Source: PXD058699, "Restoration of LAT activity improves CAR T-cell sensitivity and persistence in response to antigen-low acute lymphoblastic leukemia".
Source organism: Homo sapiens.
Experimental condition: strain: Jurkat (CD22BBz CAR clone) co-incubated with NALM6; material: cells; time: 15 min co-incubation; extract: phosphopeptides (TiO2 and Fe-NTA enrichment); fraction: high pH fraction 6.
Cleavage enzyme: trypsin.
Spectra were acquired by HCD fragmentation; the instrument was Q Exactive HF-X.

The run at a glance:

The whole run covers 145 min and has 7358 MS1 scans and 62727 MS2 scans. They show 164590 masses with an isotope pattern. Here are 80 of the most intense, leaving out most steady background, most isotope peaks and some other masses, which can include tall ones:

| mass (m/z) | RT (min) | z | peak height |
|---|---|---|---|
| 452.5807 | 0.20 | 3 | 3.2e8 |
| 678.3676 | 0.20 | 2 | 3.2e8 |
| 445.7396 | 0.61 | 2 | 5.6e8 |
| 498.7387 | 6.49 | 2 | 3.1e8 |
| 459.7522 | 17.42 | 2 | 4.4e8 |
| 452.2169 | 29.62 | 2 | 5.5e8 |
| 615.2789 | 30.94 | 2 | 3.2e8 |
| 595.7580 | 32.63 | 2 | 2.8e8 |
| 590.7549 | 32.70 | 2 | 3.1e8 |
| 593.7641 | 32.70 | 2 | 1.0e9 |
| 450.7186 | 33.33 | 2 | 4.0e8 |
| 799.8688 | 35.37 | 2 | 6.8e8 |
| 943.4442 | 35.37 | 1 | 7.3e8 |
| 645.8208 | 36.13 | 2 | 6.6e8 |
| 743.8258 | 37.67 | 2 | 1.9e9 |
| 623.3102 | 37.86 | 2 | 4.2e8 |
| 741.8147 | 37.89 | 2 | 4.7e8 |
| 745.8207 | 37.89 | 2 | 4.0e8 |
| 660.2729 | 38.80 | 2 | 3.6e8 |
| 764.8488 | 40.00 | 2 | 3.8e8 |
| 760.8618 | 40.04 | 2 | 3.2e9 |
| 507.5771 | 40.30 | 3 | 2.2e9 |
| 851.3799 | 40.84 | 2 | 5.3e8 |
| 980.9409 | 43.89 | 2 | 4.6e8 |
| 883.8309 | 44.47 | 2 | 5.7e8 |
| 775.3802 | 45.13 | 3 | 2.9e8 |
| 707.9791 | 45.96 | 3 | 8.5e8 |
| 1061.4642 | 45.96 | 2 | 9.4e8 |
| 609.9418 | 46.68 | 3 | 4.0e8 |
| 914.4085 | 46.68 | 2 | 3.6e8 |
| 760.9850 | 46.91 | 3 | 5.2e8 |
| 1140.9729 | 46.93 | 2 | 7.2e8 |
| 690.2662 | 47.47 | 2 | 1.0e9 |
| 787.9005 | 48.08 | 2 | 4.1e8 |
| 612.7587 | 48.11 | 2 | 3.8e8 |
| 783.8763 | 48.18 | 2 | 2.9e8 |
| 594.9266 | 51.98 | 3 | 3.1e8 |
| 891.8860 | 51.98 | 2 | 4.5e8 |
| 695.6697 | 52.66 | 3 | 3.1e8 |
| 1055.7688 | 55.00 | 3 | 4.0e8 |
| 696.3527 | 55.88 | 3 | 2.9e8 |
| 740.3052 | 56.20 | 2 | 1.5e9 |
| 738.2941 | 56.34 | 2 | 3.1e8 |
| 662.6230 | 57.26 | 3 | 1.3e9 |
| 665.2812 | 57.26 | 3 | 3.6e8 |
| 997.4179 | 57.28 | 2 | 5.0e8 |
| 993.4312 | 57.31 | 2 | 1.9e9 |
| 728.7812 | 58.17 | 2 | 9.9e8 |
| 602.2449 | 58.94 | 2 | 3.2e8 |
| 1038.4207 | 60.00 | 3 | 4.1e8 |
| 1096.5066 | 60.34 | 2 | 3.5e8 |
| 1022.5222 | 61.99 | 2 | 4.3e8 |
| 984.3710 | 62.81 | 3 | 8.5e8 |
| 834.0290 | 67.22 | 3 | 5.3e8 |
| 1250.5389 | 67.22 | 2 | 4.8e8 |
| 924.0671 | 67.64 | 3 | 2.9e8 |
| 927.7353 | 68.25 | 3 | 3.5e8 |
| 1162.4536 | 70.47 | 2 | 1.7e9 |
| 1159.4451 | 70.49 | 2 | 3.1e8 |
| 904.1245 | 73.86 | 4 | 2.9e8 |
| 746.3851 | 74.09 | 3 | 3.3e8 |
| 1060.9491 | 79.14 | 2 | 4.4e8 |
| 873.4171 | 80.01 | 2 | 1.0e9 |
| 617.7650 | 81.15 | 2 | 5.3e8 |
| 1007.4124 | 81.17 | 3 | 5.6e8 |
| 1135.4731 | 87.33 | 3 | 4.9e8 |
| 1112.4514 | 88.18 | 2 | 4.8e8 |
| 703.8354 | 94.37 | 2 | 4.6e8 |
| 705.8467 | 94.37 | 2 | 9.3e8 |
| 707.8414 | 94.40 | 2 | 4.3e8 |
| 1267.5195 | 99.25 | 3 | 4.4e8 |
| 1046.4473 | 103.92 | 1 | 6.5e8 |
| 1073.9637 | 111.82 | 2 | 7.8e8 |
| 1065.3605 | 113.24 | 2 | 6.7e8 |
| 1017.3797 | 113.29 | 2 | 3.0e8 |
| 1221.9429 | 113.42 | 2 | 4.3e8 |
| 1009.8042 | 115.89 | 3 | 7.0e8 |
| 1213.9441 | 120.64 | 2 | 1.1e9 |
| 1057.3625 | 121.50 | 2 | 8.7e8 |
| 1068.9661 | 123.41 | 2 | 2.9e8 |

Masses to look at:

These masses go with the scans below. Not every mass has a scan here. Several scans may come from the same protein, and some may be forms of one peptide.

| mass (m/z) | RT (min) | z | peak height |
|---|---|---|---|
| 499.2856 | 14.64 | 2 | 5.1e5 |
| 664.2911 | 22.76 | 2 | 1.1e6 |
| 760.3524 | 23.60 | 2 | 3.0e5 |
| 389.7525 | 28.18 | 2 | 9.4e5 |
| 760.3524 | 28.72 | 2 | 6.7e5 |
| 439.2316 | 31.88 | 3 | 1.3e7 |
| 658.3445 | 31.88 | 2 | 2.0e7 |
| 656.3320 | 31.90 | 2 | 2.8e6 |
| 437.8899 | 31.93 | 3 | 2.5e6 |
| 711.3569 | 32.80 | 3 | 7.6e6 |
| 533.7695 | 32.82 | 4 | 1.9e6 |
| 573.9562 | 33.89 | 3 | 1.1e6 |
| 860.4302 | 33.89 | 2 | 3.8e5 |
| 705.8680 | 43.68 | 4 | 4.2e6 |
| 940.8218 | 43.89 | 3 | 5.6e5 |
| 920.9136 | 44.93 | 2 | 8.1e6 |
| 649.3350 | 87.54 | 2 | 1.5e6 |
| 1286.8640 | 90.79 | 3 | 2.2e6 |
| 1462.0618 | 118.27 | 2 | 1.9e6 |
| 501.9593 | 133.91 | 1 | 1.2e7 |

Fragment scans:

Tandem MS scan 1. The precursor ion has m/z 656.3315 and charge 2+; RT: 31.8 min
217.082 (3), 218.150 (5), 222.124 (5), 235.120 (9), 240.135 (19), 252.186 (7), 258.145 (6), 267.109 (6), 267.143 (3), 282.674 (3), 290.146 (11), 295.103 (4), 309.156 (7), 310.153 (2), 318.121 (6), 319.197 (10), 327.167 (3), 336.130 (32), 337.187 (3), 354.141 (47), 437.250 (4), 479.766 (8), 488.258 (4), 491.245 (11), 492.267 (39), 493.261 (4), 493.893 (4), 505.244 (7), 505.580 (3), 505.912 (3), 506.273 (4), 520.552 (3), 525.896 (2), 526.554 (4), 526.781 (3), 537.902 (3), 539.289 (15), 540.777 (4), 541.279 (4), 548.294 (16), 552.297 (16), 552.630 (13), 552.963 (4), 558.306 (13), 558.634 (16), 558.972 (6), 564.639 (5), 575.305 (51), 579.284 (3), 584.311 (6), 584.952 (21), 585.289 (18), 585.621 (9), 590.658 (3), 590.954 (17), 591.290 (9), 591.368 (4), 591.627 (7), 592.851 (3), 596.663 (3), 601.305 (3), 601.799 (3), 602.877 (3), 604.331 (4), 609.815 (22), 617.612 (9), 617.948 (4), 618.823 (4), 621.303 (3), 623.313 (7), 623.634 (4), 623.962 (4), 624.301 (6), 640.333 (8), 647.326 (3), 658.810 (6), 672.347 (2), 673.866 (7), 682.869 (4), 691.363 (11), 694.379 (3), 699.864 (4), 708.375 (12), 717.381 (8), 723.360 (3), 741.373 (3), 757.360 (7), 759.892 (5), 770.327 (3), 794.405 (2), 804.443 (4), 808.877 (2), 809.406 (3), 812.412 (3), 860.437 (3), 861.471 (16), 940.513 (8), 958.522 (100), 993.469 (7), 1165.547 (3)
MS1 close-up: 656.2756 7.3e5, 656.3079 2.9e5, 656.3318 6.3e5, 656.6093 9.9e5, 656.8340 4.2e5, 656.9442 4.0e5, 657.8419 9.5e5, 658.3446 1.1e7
Marked peaks: 218.150 [y2 +AK] | 319.197 [y3 +T] | 491.245 [y5 +GD] | 604.331 [y6 +I] | 691.363 [y7 +S] | 804.443 [y8 +L] | 861.471 [y9 +G] | 958.522 [y10 +P] | 479.766 [y10++] | 548.294 [y11++ +H] | 217.082 [b2 +SE] | 354.141 [b3 +H] | 621.303 [b6 +PGL] | 993.469 [b10] | 1165.547 [b12 +TA] | 940.513 [y10-H2O] | 539.289 [y11-H2O++] | 336.130 [b3-H2O] | 647.326 [precursor-H2O++] | 240.135 [int(GLS-H2O)] | 258.145 [int(GLS)]
Sequence: SEHPGLSIGDTAK
Confidence: 0.99

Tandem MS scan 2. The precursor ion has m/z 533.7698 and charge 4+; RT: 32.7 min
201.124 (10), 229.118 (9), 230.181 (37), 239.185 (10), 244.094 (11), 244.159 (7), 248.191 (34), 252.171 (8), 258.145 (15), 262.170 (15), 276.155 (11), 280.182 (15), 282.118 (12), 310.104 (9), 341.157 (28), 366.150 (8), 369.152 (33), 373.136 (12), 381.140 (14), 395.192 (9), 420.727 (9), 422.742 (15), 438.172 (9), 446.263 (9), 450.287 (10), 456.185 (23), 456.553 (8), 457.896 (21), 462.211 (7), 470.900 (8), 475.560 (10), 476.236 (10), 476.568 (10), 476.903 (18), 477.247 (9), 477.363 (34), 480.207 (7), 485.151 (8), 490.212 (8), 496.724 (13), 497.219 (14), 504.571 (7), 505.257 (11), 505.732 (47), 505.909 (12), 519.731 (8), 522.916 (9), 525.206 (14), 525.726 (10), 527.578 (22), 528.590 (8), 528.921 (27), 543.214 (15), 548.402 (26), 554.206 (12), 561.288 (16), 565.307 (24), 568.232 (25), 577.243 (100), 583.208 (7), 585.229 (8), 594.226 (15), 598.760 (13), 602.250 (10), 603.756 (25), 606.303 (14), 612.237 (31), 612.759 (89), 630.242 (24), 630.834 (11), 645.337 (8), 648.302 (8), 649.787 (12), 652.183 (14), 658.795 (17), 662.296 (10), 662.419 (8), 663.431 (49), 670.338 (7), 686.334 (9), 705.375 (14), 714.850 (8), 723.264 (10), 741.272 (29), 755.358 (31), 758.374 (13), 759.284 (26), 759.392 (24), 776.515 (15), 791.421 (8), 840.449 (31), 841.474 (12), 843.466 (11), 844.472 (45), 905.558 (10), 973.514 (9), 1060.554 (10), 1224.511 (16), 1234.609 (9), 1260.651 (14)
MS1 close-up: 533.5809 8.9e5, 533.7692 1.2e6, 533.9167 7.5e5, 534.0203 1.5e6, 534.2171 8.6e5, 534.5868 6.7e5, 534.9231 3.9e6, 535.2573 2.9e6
Marked peaks: 248.191 [y2 +PK[Label:2H(4)]] | 477.363 [y4 +PK[Label:2H(4)]] | 239.185 [y4++] | 548.402 [y5 +A] | 663.431 [y6 +D] | 776.515 [y7 +I] | 905.558 [y8 +E] | 476.568 [y12+++] | 201.124 [b2 +VT] | 705.375 [b6] | 230.181 [y2-H2O] | 686.334 [b12-H3PO4++] | 476.903 [y12+++ isotope]
Sequence: VTK[Label:2H(4)]NEEPS[Phospho]EEEIDAPK[Label:2H(4)]PK[Label:2H(4)]
Confidence: 0.90

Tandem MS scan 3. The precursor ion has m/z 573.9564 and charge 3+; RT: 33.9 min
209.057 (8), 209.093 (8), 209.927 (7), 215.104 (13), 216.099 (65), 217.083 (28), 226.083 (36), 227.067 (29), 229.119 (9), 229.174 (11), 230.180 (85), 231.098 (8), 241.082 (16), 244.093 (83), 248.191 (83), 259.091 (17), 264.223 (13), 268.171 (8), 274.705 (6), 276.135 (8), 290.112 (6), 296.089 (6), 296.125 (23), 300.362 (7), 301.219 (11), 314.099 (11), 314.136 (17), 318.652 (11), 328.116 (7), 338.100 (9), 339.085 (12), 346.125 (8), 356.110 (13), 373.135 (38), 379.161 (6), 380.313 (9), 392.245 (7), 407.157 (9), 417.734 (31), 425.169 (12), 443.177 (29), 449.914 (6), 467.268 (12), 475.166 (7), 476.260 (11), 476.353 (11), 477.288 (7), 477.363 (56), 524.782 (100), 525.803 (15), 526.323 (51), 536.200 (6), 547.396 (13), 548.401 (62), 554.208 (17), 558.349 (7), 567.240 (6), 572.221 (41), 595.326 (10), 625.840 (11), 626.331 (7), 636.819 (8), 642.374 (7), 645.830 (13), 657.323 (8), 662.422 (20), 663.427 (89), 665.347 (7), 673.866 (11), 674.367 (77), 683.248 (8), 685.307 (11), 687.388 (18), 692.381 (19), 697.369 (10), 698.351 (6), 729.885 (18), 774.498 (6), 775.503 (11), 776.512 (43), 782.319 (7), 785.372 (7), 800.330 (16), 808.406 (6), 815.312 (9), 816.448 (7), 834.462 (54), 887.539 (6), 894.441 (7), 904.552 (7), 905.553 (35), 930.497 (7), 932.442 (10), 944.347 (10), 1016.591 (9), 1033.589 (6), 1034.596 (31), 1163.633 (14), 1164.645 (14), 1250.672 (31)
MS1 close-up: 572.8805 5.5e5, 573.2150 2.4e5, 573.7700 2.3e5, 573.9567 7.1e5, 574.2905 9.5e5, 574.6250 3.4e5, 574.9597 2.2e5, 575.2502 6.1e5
Relative to scan 2, the neutral mass is about 412.20 Da lighter. The peaks in common include scan 2's y2, y4, y5, y6, y7 and y8.
Marked peaks: 248.191 [y2 +PK[Label:2H(4)]] | 380.313 [y3 +K[Label:2H(4)]] | 477.363 [y4 +P] | 548.401 [y5 +A] | 274.705 [y5++] | 663.427 [y6 +D] | 776.512 [y7 +I] | 905.553 [y8 +E] | 1034.596 [y9 +E] | 1163.633 [y10 +E] | 1250.672 [y11 +S] | 625.840 [y11++] | 674.367 [y12++ +P] | 449.914 [y12+++] | 244.093 [b2 +NE] | 373.135 [b3 +E] | 815.312 [b7] | 944.347 [b8 +E] | 785.372 [b14++] | 230.180 [y2-H2O] | 887.539 [y8-H2O] | 1016.591 [y9-H2O] | 729.885 [y13-H2O++] | 226.083 [b2-H2O] | 227.067 [b2-NH3] | 356.110 [b3-NH3] | 216.099 [a2] | 217.083 [int(SE)] | 229.119 [int(ID)] | 231.098 [int(EE-CO)] | 241.082 [int(EE-H2O)] | 259.091 [int(EE)] | 296.125 [int(EPS-H2O)] | 301.219 [int(APK[Label:2H(4)])] | 314.136 [int(EPS)] | 328.116 [int(SEE-H2O)] | 346.125 [int(SEE)] | 443.177 [int(EEPS)] | 475.166 [int(SEEE)] | 572.221 [int(PSEEE)] | 685.307 [int(PSEEEI)] | 1164.645 [y10 isotope]
Sequence: NEEPSEEEIDAPK[Label:2H(4)]PK[Label:2H(4)]
Confidence: 0.99

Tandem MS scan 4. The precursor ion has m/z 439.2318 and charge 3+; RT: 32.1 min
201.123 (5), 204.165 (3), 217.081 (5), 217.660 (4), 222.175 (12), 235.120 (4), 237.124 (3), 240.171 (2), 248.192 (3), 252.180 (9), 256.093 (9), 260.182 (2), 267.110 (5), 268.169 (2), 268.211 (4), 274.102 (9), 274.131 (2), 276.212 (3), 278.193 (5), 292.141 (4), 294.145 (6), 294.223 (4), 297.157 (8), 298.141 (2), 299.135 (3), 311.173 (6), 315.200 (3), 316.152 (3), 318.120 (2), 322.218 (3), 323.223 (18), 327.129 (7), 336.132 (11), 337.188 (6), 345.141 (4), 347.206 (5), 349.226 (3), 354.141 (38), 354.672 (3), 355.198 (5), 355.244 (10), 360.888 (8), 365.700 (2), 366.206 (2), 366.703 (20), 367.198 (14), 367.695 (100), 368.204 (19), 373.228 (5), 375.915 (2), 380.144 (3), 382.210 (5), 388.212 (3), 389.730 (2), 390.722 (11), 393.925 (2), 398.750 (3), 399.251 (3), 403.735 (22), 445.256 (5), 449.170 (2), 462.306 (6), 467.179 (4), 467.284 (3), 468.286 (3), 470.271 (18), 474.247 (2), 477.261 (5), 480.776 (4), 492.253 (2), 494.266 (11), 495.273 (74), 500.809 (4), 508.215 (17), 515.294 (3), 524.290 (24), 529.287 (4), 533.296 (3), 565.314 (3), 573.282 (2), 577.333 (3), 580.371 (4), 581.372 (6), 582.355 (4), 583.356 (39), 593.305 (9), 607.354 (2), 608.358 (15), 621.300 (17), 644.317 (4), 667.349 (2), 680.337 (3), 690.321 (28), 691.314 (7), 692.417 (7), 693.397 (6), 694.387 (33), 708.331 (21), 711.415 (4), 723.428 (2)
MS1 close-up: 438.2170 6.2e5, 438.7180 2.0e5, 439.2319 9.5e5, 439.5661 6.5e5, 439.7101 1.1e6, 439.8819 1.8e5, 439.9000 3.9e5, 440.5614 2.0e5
Compared with scan 1, this peptide measures about 4.03 Da heavier. Shared peaks include that scan's b2, b3 and b6. Shifted by that mass: that scan's y2 to 222.175, y3 to 323.223, y5 to 495.273, y6 to 608.358.
Marked peaks: 222.175 [y2 +AK[Label:2H(4)]] | 323.223 [y3 +T] | 495.273 [y5 +GD] | 608.358 [y6 +I] | 217.081 [b2 +SE] | 354.141 [b3 +H] | 508.215 [b5 +PG] | 621.300 [b6 +L] | 708.331 [b7 +S] | 354.672 [b7++] | 204.165 [y2-H2O] | 477.261 [y5-H2O] | 336.132 [b3-H2O] | 690.321 [b7-H2O] | 593.305 [a6] | 680.337 [a7] | 256.093 [int(GDT-H2O)] | 274.102 [int(GDT)] | 292.141 [int(HPG)] | 345.141 [int(GDTA)] | 355.198 [int(PGLS)] | 468.286 [int(PGLSI)]
Sequence: SEHPGLSIGDTAK[Label:2H(4)]
Confidence: 0.99

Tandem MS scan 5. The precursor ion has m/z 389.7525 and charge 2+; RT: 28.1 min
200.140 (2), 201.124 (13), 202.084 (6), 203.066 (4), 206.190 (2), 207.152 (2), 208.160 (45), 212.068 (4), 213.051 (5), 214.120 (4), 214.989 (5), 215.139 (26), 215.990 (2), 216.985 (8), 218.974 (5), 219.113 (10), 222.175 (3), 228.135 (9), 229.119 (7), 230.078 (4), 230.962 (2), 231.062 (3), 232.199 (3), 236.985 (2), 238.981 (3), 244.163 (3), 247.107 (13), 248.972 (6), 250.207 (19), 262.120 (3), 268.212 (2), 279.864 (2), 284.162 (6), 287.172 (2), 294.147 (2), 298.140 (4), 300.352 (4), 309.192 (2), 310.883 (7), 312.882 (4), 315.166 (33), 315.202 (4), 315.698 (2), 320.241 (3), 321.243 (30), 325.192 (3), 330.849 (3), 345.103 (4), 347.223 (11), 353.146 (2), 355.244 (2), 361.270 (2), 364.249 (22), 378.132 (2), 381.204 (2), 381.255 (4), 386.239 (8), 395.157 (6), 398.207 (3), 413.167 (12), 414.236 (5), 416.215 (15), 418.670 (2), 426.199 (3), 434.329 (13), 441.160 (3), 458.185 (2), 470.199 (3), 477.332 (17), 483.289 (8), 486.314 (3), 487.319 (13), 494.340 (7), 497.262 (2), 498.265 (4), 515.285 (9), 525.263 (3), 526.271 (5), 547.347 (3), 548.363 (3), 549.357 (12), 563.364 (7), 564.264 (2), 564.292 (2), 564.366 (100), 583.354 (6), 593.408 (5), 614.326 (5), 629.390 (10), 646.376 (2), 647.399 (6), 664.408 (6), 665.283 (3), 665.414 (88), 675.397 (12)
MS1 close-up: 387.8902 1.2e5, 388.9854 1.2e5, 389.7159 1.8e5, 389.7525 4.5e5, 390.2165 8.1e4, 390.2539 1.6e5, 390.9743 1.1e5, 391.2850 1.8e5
Marked peaks: 250.207 [y2 +VK[Label:2H(4)]] | 364.249 [y3 +N] | 477.332 [y4 +L] | 564.366 [y5 +S] | 665.414 [y6 +T] | 215.139 [b2 +LT] | 347.223 [y3-NH3] | 647.399 [y6-H2O] | 284.162 [b3-H2O] | 315.166 [int(SLN)] | 414.236 [int(SLNV)] | 416.215 [int(TSLN)]
Sequence: LTSLNVK[Label:2H(4)]
Confidence: 0.99

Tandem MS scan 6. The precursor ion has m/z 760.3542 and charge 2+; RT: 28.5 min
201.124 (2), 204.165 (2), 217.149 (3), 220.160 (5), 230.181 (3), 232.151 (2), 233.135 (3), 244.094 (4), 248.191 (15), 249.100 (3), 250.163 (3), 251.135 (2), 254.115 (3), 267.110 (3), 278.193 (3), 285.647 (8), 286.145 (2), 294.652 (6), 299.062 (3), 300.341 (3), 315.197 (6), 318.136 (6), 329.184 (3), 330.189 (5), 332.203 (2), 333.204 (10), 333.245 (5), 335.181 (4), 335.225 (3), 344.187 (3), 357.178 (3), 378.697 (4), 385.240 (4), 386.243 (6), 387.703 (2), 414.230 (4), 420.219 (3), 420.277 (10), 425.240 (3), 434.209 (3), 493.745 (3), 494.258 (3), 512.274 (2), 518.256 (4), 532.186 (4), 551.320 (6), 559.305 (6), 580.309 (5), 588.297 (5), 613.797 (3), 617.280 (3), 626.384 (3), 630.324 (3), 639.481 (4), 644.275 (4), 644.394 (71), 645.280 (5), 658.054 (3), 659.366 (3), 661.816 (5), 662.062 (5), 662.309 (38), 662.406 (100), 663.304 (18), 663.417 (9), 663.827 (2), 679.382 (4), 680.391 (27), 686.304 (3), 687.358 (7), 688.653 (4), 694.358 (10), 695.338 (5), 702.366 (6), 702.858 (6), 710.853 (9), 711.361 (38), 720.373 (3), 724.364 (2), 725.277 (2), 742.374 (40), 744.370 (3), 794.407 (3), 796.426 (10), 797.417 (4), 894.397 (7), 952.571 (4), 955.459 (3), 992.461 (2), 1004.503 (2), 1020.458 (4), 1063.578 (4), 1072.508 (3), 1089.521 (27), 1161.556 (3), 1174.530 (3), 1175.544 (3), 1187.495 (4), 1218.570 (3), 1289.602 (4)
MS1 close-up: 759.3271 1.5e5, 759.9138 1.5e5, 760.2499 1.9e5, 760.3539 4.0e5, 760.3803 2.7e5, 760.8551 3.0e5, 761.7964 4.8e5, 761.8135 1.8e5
Marked peaks: 248.191 [y2 +PK[Label:2H(4)]] | 335.225 [y3 +S] | 580.309 [y5 +MN] | 695.338 [y6 +D] | 794.407 [y7 +V] | 1187.495 [y10 +PS[Phospho]E] | 204.165 [b2 +K[Label:2H(4)]A] | 333.204 [b3 +E] | 230.181 [y2-H2O] | 992.461 [y9-H3PO4] | 1089.521 [y10-H3PO4] | 1218.570 [y11-H3PO4] | 1289.602 [y12-H3PO4] | 315.197 [b3-H2O] | 1174.530 [b11-H3PO4] | 711.361 [precursor-H3PO4++] | 1175.544 [b11-H3PO4 isotope]
Sequence: K[Label:2H(4)]AEPS[Phospho]EVDMNSPK[Label:2H(4)]
Confidence: 0.99

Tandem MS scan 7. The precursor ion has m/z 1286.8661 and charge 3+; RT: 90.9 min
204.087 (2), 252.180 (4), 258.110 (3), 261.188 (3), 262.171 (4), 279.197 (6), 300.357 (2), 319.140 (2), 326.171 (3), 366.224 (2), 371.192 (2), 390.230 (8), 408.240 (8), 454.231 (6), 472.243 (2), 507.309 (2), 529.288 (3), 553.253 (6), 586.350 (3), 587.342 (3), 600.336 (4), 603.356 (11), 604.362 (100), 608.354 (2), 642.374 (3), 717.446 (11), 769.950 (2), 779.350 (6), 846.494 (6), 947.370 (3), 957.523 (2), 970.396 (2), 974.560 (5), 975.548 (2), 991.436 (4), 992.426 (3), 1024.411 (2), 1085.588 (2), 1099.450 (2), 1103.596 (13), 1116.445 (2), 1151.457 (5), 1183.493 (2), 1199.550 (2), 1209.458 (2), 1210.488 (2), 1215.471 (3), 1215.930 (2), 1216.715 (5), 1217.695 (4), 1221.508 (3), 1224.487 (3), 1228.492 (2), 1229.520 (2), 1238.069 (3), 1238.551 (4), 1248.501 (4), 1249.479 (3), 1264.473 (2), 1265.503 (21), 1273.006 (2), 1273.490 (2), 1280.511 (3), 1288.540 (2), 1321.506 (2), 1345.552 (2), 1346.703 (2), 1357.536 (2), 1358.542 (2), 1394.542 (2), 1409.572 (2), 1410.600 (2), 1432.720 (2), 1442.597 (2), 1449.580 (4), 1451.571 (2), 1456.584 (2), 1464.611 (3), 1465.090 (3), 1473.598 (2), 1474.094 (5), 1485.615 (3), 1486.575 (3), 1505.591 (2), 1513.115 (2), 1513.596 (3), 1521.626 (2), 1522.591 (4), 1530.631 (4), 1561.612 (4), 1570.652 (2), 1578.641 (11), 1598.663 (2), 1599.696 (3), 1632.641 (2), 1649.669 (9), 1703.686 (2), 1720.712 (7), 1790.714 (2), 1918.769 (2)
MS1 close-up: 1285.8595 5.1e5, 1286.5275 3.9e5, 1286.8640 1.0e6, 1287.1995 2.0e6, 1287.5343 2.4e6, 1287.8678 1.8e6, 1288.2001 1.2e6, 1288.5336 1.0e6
Marked peaks: 279.197 [y2 +QK[Label:2H(4)]] | 408.240 [y3 +E] | 507.309 [y4 +V] | 604.362 [y5 +P] | 717.446 [y6 +I] | 846.494 [y7 +E] | 974.560 [y8 +Q] | 1103.596 [y9 +E] | 319.140 [b3 +NGF] | 553.253 [b5 +PH] | 779.350 [b7 +PE] | 991.436 [b9 +PD] | 1151.457 [b10 +C[Carbamidomethyl]] | 1265.503 [b11 +N] | 1449.580 [b13 +PS] | 1578.641 [b14 +E] | 1649.669 [b15 +A] | 1720.712 [b16 +A] | 1790.714 [b31++] | 261.188 [y2-H2O] | 262.171 [y2-NH3] | 390.230 [y3-H2O] | 586.350 [y5-H2O] | 587.342 [y5-NH3] | 957.523 [y8-NH3] | 1085.588 [y9-H2O] | 600.336 [y10-NH3++] | 1288.540 [y22-H2O++] | 1561.612 [b14-NH3] | 1632.641 [b15-NH3] | 1703.686 [b16-NH3] | 1918.769 [b18-H3PO4] | 1024.411 [b19-H3PO4++] | 1522.591 [b27-H3PO4++] | 258.110 [int(EQ)] | 326.171 [int(PVE)] | 371.192 [int(IEQ)] | 454.231 [int(PVEQ)]
Sequence: NGFPHPEPDC[Carbamidomethyl]NPSEAAS[Phospho]EESNS[Phospho]EIEQEIPVEQK[Label:2H(4)]
Confidence: 0.45
Competing matches: NGFPHPEPDC[Carbamidomethyl]NPSEAASEES[Phospho]NS[Phospho]EIEQEIPVEQK[Label:2H(4)], 0.30; NGFPHPEPDC[Carbamidomethyl]NPSEAAS[Phospho]EES[Phospho]NSEIEQEIPVEQK[Label:2H(4)], 0.25

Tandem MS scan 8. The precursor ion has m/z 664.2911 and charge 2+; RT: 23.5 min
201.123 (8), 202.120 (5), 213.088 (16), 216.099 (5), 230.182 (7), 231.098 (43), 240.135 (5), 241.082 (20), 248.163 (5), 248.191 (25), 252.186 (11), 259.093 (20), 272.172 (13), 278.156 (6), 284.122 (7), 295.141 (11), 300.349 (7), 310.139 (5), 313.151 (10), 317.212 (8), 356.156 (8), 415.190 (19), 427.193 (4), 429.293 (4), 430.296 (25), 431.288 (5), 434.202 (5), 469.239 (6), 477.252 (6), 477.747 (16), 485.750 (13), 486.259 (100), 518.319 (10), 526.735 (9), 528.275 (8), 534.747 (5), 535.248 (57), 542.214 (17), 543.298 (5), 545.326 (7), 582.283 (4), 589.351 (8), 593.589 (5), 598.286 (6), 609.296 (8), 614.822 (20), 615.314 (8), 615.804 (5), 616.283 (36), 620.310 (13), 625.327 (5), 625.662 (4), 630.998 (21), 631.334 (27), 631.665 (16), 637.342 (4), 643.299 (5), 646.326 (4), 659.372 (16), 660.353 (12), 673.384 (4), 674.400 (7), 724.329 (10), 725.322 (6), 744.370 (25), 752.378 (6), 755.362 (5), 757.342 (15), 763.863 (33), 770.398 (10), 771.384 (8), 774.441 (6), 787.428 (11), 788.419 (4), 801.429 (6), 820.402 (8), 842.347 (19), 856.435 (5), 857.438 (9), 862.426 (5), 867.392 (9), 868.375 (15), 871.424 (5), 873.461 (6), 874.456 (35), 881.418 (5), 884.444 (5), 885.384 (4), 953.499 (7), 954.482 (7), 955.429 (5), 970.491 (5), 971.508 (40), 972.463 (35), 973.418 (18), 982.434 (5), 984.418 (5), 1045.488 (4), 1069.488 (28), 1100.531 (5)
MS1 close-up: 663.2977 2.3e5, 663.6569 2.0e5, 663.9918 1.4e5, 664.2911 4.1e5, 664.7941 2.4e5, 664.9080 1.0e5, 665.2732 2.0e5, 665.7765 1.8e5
Marked peaks: 248.191 [y2 +PK[Label:2H(4)]] | 415.190 [y3 +S[Phospho]] | 528.275 [y4 +I] | 643.299 [y5 +D] | 757.342 [y6 +N] | 1069.488 [y9 +PSQ] | 535.248 [y9++] | 259.093 [b2 +EE] | 230.182 [y2-H2O] | 317.212 [y3-H3PO4] | 430.296 [y4-H3PO4] | 545.326 [y5-H3PO4] | 313.151 [y5-H2O++] | 659.372 [y6-H3PO4] | 787.428 [y7-H3PO4] | 867.392 [y7-H2O] | 868.375 [y7-NH3] | 434.202 [y7-H2O++] | 874.456 [y8-H3PO4] | 971.508 [y9-H3PO4] | 486.259 [y9-H3PO4++] | 526.735 [y9-NH3++] | 241.082 [b2-H2O] | 231.098 [a2] | 216.099 [int(SQ)] | 427.193 [int(PSQN)]
Sequence: EEPSQNDIS[Phospho]PK[Label:2H(4)]
Confidence: 0.99

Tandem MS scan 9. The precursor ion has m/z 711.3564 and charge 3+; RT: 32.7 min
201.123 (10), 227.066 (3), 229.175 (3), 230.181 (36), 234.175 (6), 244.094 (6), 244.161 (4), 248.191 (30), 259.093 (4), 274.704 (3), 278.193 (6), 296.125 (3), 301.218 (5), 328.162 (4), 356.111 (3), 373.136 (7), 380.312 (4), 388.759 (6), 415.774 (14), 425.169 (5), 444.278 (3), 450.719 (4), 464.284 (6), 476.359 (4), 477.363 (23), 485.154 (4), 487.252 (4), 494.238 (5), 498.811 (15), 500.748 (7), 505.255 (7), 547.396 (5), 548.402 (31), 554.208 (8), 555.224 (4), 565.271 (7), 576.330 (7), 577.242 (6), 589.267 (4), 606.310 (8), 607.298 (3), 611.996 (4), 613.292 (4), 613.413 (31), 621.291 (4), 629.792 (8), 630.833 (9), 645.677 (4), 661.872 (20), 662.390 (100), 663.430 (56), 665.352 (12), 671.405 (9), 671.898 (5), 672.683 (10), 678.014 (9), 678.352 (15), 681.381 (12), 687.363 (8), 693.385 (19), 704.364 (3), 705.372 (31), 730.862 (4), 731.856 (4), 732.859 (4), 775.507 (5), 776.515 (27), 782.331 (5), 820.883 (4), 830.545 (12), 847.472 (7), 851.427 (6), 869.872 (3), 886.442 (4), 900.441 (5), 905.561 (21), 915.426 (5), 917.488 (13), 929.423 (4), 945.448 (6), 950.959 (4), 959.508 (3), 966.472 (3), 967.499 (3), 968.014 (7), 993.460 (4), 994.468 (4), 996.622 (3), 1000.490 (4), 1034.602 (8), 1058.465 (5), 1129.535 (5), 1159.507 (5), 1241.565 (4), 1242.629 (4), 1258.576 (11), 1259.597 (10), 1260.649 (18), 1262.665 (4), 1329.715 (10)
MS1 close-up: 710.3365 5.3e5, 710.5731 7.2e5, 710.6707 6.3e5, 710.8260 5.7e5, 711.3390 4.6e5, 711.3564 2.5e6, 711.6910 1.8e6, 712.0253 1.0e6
Same neutral mass as scan 2, at another charge and at about the same time. Recurring here: that scan's b2, b6, y2, y4, y5, y6, y7 and y8.
Marked peaks: 248.191 [y2 +PK[Label:2H(4)]] | 380.312 [y3 +K[Label:2H(4)]] | 477.363 [y4 +P] | 548.402 [y5 +A] | 274.704 [y5++] | 663.430 [y6 +D] | 776.515 [y7 +I] | 388.759 [y7++] | 905.561 [y8 +E] | 1034.602 [y9 +E] | 966.472 [y16++] | 201.123 [b2 +VT] | 576.330 [b5 +K[Label:2H(4)]NE] | 705.372 [b6 +E] | 230.181 [y2-H2O] | 444.278 [y8-H2O++] | 1329.715 [y12-H3PO4] | 665.352 [y12-H3PO4++] | 851.427 [y15-H3PO4++] | 917.488 [y16-H3PO4++] | 968.014 [y17-H3PO4++] | 687.363 [b6-H2O] | 1000.490 [b9-H3PO4] | 500.748 [b9-H3PO4++] | 1129.535 [b10-H3PO4] | 565.271 [b10-H3PO4++] | 1258.576 [b11-H3PO4] | 629.792 [b11-H3PO4++] | 301.218 [int(APK[Label:2H(4)])] | 373.136 [int(NEE)] | 505.255 [int(K[Label:2H(4)]NEE)]
Sequence: VTK[Label:2H(4)]NEEPS[Phospho]EEEIDAPK[Label:2H(4)]PK[Label:2H(4)]
Confidence: 0.99

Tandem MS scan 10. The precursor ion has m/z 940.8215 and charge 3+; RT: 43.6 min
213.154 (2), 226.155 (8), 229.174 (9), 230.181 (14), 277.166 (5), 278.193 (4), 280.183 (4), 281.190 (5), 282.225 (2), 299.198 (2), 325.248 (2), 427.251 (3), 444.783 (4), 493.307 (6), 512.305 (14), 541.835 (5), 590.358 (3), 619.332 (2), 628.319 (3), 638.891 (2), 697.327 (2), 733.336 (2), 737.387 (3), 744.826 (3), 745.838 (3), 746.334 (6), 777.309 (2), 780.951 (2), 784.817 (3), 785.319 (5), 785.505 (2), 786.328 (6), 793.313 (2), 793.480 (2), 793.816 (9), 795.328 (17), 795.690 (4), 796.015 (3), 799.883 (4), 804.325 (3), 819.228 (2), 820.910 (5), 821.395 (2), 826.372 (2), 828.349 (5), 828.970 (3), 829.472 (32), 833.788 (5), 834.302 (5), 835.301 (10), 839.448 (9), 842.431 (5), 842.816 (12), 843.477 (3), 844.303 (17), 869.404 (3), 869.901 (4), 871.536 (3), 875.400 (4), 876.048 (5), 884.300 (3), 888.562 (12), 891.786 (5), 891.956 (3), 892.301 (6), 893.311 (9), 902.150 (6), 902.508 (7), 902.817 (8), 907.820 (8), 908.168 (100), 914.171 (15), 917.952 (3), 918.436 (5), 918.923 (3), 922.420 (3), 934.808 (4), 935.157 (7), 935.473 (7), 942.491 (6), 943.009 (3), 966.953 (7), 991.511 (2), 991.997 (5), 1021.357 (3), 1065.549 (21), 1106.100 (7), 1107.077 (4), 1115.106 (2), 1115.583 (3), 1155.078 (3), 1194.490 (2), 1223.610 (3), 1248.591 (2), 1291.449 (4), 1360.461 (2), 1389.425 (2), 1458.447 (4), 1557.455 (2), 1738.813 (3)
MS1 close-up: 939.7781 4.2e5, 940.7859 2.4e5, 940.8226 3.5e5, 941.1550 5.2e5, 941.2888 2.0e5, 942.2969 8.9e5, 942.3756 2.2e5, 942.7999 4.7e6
Marked peaks: 278.193 [y2 +PR[Label:13C(6)]] | 512.305 [y4 +PH] | 839.448 [y7 +PTE] | 1065.549 [y9 +PE] | 1738.813 [y15] | 869.901 [y15++] | 918.436 [y16++ +P] | 966.953 [y17++ +P] | 1248.591 [y23++] | 325.248 [b2 +R[Label:13C(6)]R[Label:13C(6)]] | 888.562 [b8] | 444.783 [b8++] | 493.307 [b9++ +P] | 541.835 [b10++ +P] | 590.358 [b11++ +P] | 638.891 [b12++ +P] | 991.511 [b18++] | 1155.078 [b21++ +PTE] | 820.910 [y15-H3PO4++] | 917.952 [y17-H3PO4++] | 871.536 [b8-NH3] | 829.472 [b16-H3PO4++] | 1106.100 [b21-H3PO4++] | 908.168 [precursor-H3PO4+++] | 934.808 [precursor-H2O+++] | 935.157 [precursor-NH3+++]
Sequence: R[Label:13C(6)]R[Label:13C(6)]PGAQPLPPPPPSQS[Phospho]PEPTEPHPR[Label:13C(6)]
Confidence: 0.85

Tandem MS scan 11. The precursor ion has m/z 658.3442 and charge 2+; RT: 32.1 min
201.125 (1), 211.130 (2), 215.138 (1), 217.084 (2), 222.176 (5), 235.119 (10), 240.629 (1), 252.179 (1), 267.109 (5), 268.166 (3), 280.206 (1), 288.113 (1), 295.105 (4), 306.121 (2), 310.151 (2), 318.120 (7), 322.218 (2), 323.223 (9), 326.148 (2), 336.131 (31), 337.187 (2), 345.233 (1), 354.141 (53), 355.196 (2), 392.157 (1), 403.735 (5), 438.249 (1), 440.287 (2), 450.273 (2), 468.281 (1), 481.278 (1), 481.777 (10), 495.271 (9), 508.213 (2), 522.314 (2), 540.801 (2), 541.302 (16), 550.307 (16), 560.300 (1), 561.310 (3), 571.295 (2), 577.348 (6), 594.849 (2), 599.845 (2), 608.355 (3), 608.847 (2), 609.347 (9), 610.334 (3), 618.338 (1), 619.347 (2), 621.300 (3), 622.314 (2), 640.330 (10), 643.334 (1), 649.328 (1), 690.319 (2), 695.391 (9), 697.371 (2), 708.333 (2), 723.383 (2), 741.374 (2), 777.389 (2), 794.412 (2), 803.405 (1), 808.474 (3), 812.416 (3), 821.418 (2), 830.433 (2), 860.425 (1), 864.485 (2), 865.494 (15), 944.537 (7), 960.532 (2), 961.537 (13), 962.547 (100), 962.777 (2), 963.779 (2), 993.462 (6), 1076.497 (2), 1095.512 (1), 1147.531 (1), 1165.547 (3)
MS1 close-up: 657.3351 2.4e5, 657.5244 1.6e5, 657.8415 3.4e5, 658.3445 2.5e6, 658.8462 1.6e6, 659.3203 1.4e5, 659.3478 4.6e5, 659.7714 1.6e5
The same neutral mass as scan 4, at another charge and at about the same time. Shared peaks include that scan's b3, b5, b6, b7, y2, y3, y5 and y6.
Marked peaks: 222.176 [y2 +AK[Label:2H(4)]] | 323.223 [y3 +T] | 438.249 [y4 +D] | 495.271 [y5 +G] | 608.355 [y6 +I] | 695.391 [y7 +S] | 808.474 [y8 +L] | 865.494 [y9 +G] | 962.547 [y10 +P] | 481.777 [y10++] | 550.307 [y11++ +H] | 217.084 [b2 +SE] | 354.141 [b3 +H] | 508.213 [b5 +PG] | 621.300 [b6 +L] | 708.333 [b7 +S] | 821.418 [b8 +I] | 993.462 [b10 +GD] | 1165.547 [b12 +TA] | 944.537 [y10-H2O] | 541.302 [y11-H2O++] | 336.131 [b3-H2O] | 690.319 [b7-H2O] | 803.405 [b8-H2O] | 860.425 [b9-H2O] | 1076.497 [b11-H2O] | 1147.531 [b12-H2O] | 326.148 [a3] | 201.125 [int(LS)] | 235.119 [int(HP)] | 267.109 [int(EH)] | 268.166 [int(PGL)] | 355.196 [int(PGLS)] | 468.281 [int(PGLSI)]
Sequence: SEHPGLSIGDTAK[Label:2H(4)]
Confidence: 0.99

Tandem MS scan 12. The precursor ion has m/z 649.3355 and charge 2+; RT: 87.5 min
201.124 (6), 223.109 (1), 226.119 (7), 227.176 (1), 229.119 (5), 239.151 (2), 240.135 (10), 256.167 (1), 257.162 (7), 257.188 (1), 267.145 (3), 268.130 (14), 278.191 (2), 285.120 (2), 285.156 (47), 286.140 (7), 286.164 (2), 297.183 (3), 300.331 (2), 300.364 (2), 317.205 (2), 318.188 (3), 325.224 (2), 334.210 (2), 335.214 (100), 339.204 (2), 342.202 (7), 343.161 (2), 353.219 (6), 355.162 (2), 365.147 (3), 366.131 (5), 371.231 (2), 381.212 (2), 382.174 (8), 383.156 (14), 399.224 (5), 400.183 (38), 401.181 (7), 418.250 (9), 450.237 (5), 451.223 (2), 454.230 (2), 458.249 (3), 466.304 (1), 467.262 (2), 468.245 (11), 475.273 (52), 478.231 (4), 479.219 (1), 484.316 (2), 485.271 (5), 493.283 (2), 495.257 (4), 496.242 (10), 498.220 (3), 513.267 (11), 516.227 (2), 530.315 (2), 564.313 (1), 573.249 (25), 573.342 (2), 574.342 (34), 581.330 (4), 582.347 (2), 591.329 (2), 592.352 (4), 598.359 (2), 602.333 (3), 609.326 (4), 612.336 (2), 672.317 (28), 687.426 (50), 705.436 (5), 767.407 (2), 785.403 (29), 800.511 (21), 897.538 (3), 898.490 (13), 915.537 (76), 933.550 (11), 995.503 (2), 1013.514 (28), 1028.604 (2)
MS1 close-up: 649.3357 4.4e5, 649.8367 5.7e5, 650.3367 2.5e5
Marked peaks: 335.214 [y3 +PGR[Label:13C(6)]] | 516.227 [y4 +T[Phospho]] | 573.249 [y5 +G] | 672.317 [y6 +V] | 785.403 [y7 +L] | 898.490 [y8 +I] | 1013.514 [y9 +D] | 285.156 [b3 +NGI] | 400.183 [b4 +D] | 513.267 [b5 +I] | 317.205 [y3-H2O] | 318.188 [y3-NH3] | 418.250 [y4-H3PO4] | 498.220 [y4-H2O] | 475.273 [y5-H3PO4] | 574.342 [y6-H3PO4] | 687.426 [y7-H3PO4] | 800.511 [y8-H3PO4] | 915.537 [y9-H3PO4] | 995.503 [y9-H2O] | 267.145 [b3-H2O] | 268.130 [b3-NH3] | 382.174 [b4-H2O] | 383.156 [b4-NH3] | 495.257 [b5-H2O] | 496.242 [b5-NH3] | 609.326 [b6-NH3] | 257.162 [a3] | 485.271 [a5] | 201.124 [int(ID-CO)] | 227.176 [int(IL)] | 229.119 [int(ID)] | 286.140 [int(GID)] | 342.202 [int(IDI)] | 399.224 [int(GIDI)]
Sequence: NGIDILVGT[Phospho]PGR[Label:13C(6)]
Confidence: 0.99

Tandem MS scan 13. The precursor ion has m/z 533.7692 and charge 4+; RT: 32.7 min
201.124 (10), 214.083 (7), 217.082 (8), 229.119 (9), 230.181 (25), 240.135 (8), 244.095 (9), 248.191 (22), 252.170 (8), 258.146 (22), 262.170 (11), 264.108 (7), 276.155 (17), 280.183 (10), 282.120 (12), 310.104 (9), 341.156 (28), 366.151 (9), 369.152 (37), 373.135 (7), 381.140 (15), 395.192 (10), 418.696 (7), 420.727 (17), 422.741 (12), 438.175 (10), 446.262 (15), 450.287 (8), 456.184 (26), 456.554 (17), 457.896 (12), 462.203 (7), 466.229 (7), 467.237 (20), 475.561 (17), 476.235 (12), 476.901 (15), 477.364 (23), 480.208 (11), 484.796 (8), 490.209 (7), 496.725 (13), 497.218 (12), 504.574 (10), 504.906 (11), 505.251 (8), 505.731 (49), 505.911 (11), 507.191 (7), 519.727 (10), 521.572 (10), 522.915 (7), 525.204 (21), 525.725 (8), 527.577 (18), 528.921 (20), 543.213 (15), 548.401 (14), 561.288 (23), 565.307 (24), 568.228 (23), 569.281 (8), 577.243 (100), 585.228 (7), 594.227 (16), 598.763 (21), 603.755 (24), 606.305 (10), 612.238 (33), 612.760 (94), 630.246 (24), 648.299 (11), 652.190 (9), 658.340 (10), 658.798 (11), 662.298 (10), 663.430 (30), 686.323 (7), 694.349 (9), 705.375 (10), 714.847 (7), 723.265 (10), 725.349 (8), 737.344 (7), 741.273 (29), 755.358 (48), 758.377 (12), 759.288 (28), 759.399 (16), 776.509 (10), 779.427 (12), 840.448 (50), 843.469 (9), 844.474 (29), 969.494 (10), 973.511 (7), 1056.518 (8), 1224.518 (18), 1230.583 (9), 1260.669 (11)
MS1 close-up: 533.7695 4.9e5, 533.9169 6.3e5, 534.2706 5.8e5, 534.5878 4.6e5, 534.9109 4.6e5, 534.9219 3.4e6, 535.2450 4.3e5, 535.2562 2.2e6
Same neutral mass as scan 9, at another charge and at about the same time. The peaks in common include that scan's b2, b6, y2, y4, y5, y6 and y7.
Marked peaks: 248.191 [y2 +PK[Label:2H(4)]] | 477.364 [y4 +PK[Label:2H(4)]] | 548.401 [y5 +A] | 663.430 [y6 +D] | 776.509 [y7 +I] | 201.124 [b2 +VT] | 705.375 [b6] | 230.181 [y2-H2O]
Sequence: VTK[Label:2H(4)]NEEPS[Phospho]EEEIDAPK[Label:2H(4)]PK[Label:2H(4)]
Confidence: 0.85

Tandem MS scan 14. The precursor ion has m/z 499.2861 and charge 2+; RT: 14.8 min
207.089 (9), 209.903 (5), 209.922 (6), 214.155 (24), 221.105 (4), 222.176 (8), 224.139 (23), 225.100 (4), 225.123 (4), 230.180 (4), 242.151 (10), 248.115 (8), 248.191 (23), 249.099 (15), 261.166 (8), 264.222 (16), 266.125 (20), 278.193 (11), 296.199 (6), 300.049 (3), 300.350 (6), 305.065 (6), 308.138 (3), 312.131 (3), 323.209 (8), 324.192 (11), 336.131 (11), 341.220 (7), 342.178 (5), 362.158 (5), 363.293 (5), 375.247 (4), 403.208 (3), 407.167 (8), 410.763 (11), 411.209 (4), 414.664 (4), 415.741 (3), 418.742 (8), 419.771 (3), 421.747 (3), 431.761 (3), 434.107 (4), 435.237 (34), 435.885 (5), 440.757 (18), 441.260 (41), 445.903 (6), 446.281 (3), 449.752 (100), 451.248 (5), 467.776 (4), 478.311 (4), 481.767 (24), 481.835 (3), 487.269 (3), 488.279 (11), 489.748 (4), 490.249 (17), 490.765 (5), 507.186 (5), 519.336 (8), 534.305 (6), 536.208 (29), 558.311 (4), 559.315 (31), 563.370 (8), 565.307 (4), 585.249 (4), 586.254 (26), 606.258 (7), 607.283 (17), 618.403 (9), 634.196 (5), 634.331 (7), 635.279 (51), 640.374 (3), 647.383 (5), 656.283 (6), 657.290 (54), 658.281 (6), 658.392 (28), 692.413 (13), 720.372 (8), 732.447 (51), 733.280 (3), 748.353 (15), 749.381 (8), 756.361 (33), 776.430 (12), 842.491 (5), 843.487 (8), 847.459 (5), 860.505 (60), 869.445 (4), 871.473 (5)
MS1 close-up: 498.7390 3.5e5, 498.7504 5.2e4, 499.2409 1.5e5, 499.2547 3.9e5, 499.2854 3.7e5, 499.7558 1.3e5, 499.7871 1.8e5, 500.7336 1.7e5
Marked peaks: 278.193 [y2 +PR[Label:13C(6)]] | 519.336 [y4 +QL] | 618.403 [y5 +V] | 732.447 [y6 +N] | 860.505 [y7 +Q] | 266.125 [b2 +HQ] | 720.372 [b6] | 261.166 [y2-NH3] | 843.487 [y7-NH3] | 248.115 [b2-H2O] | 249.099 [b2-NH3] | 362.158 [b3-H2O]
Sequence: HQNVQLPR[Label:13C(6)]
Confidence: 0.99

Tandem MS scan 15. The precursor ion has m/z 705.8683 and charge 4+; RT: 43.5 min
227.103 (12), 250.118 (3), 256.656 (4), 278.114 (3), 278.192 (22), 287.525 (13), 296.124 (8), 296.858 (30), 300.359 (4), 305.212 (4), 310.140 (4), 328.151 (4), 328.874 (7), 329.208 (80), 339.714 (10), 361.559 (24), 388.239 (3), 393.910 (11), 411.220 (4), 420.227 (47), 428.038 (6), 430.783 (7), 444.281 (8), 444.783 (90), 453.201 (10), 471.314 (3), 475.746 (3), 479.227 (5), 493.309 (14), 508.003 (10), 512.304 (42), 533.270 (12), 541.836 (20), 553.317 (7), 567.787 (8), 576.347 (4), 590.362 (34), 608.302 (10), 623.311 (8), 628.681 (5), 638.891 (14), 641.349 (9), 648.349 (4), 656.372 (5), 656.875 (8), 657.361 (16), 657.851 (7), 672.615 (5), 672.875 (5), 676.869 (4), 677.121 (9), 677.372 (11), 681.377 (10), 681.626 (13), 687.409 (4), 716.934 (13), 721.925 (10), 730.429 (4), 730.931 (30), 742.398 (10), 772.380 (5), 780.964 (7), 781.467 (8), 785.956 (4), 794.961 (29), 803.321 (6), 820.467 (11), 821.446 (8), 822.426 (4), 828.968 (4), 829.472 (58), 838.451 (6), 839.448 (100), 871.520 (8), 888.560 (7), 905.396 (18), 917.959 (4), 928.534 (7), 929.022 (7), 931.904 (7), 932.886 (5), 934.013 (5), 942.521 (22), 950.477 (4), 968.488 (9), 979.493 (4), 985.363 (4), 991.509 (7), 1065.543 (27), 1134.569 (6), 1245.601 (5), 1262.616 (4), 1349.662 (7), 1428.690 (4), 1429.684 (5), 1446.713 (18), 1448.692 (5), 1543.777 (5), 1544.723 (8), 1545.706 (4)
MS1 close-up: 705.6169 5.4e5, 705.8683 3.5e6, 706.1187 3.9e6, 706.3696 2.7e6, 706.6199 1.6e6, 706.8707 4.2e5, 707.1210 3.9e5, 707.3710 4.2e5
The same neutral mass as scan 10, at another charge and at about the same time. Shared peaks include that scan's b10++, b11++, b12++, b18++, y2, y4, y7 and y9.
Marked peaks: 278.192 [y2 +PR[Label:13C(6)]] | 512.304 [y4 +PH] | 256.656 [y4++] | 641.349 [y5 +E] | 742.398 [y6 +T] | 839.448 [y7 +P] | 420.227 [y7++] | 968.488 [y8 +E] | 1065.543 [y9 +P] | 533.270 [y9++] | 339.714 [b6++] | 388.239 [b7++ +P] | 888.560 [b8 +L] | 444.783 [b8++] | 296.858 [b8+++] | 493.309 [b9++ +P] | 329.208 [b9+++] | 541.836 [b10++ +P] | 361.559 [b10+++] | 590.362 [b11++ +P] | 393.910 [b11+++] | 638.891 [b12++ +P] | 687.409 [b13++ +P] | 730.931 [b14++ +S] | 794.961 [b15++ +Q] | 991.509 [b18++ +S[Phospho]PE] | 822.426 [y7-NH3] | 411.220 [y7-H2O++] | 950.477 [y8-H2O] | 475.746 [y8-H2O++] | 1134.569 [y10-H3PO4] | 567.787 [y10-H3PO4++] | 1262.616 [y11-H3PO4] | 1349.662 [y12-H3PO4] | 1446.713 [y13-H3PO4] | 772.380 [y14-H3PO4++] | 917.959 [y17-H3PO4++] | 721.925 [b14-H2O++] | 785.956 [b15-H2O++] | 829.472 [b16-H3PO4++] | 942.521 [b18-H3PO4++] | 681.377 [precursor-H3PO4++++] | 227.103 [int(PE)] | 310.140 [int(EPT-H2O)] | 328.151 [int(EPT)] | 681.626 [precursor-H3PO4++++ isotope]
Sequence: R[Label:13C(6)]R[Label:13C(6)]PGAQPLPPPPPSQS[Phospho]PEPTEPHPR[Label:13C(6)]
Confidence: 0.99

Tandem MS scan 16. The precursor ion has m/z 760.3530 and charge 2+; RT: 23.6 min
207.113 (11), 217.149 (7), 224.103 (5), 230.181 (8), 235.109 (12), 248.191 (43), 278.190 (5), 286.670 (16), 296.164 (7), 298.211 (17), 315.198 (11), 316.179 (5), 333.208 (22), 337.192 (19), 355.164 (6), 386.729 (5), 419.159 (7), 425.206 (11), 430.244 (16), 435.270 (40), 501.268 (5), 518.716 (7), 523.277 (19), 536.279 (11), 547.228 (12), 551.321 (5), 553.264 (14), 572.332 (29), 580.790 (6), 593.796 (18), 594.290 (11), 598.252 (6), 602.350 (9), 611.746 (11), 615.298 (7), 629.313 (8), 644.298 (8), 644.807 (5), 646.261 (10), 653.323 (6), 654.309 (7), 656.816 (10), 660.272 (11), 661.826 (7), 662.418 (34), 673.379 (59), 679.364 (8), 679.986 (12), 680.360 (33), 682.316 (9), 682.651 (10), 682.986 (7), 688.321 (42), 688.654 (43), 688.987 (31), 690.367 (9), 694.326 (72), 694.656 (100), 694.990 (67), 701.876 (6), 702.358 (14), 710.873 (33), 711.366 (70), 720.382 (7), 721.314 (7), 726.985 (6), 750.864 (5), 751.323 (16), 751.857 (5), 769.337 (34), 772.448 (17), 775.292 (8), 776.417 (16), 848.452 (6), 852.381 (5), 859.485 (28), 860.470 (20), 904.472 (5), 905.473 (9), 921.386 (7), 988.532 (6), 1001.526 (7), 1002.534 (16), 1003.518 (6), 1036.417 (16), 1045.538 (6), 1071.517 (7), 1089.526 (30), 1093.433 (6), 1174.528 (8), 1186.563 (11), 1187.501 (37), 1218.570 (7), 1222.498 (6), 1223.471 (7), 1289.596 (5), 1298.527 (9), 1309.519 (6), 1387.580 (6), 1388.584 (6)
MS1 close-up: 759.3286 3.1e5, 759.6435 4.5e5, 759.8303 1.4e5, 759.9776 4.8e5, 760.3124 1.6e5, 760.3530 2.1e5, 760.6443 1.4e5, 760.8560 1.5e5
Same precursor as scan 6, but 5 min earlier. A modification may sit on another residue here, which would move the fragments between the two sites. Shared peaks include that scan's b3, y2 and y10.
Marked peaks: 248.191 [y2 +PK[Label:2H(4)]] | 660.272 [y5 +MNS[Phospho]] | 775.292 [y6 +D] | 1187.501 [y10] | 1387.580 [y12 +AE] | 333.208 [b3 +K[Label:2H(4)]AE] | 553.264 [b10++] | 230.181 [y2-H2O] | 1089.526 [y10-H3PO4] | 1218.570 [y11-H3PO4] | 1298.527 [y11-H2O] | 1289.596 [y12-H3PO4] | 315.198 [b3-H2O] | 316.179 [b3-NH3] | 629.313 [b6-NH3] | 1174.528 [b11-H3PO4] | 711.366 [precursor-H3PO4++] | 1388.584 [y12 isotope]
Sequence: K[Label:2H(4)]AEPSEVDMNS[Phospho]PK[Label:2H(4)]
Confidence: 0.98

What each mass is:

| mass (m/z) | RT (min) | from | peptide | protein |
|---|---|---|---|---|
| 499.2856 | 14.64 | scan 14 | HQNVQLPR[Label:13C(6)] | PTBP1 |
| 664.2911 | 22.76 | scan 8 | EEPSQNDIS[Phospho]PK[Label:2H(4)] | DDX21 |
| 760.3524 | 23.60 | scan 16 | K[Label:2H(4)]AEPSEVDMNS[Phospho]PK[Label:2H(4)] | DDX21 |
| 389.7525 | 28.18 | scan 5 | LTSLNVK[Label:2H(4)] | PTBP1 (or a close relative) |
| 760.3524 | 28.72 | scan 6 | K[Label:2H(4)]AEPS[Phospho]EVDMNSPK[Label:2H(4)] | DDX21 |
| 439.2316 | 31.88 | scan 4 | SEHPGLSIGDTAK[Label:2H(4)] | HMGB2 |
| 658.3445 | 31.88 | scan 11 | SEHPGLSIGDTAK[Label:2H(4)] | HMGB2 |
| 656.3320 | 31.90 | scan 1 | SEHPGLSIGDTAK | HMGB2 |
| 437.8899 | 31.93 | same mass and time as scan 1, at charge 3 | SEHPGLSIGDTAK | HMGB2 |
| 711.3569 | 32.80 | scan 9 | VTK[Label:2H(4)]NEEPS[Phospho]EEEIDAPK[Label:2H(4)]PK[Label:2H(4)] | DDX21 |
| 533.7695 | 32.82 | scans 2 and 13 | VTK[Label:2H(4)]NEEPS[Phospho]EEEIDAPK[Label:2H(4)]PK[Label:2H(4)] | DDX21 |
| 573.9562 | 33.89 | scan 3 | NEEPSEEEIDAPK[Label:2H(4)]PK[Label:2H(4)] | DDX21 |
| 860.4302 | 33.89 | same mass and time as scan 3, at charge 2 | NEEPSEEEIDAPK[Label:2H(4)]PK[Label:2H(4)] | DDX21 |
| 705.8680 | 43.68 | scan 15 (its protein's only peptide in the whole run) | R[Label:13C(6)]R[Label:13C(6)]PGAQPLPPPPPSQS[Phospho]PEPTEPHPR[Label:13C(6)] | MBD1 (rests on one peptide) |
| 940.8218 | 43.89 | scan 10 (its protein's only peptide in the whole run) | R[Label:13C(6)]R[Label:13C(6)]PGAQPLPPPPPSQS[Phospho]PEPTEPHPR[Label:13C(6)] | MBD1 (rests on one peptide) |
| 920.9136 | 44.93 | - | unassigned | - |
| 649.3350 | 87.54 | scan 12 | NGIDILVGT[Phospho]PGR[Label:13C(6)] | DDX21 (or a close relative) |
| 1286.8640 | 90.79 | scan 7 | NGFPHPEPDC[Carbamidomethyl]NPSEAAS[Phospho]EESNS[Phospho]EIEQEIPVEQK[Label:2H(4)] (site uncertain) | DDX21 |
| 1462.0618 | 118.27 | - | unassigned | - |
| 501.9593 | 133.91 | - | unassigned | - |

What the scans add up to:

- Scans 2, 3, 6, 7, 8, 9, 12, 13 and 16: 6 peptides of Nucleolar RNA helicase 2 (DDX21, Q9NR30). These scans cover residues 61-73, 81-91, 114-131, 152-184 and 307-318 of its 783 residues. 1 of the peptides could also come from a close relative.
- Scans 5 and 14: 2 peptides of Polypyrimidine tract-binding protein 1 (PTBP1, P26599). These scans cover residues 260-266 and 437-444 of its 557 residues. 1 of the peptides could also come from a close relative.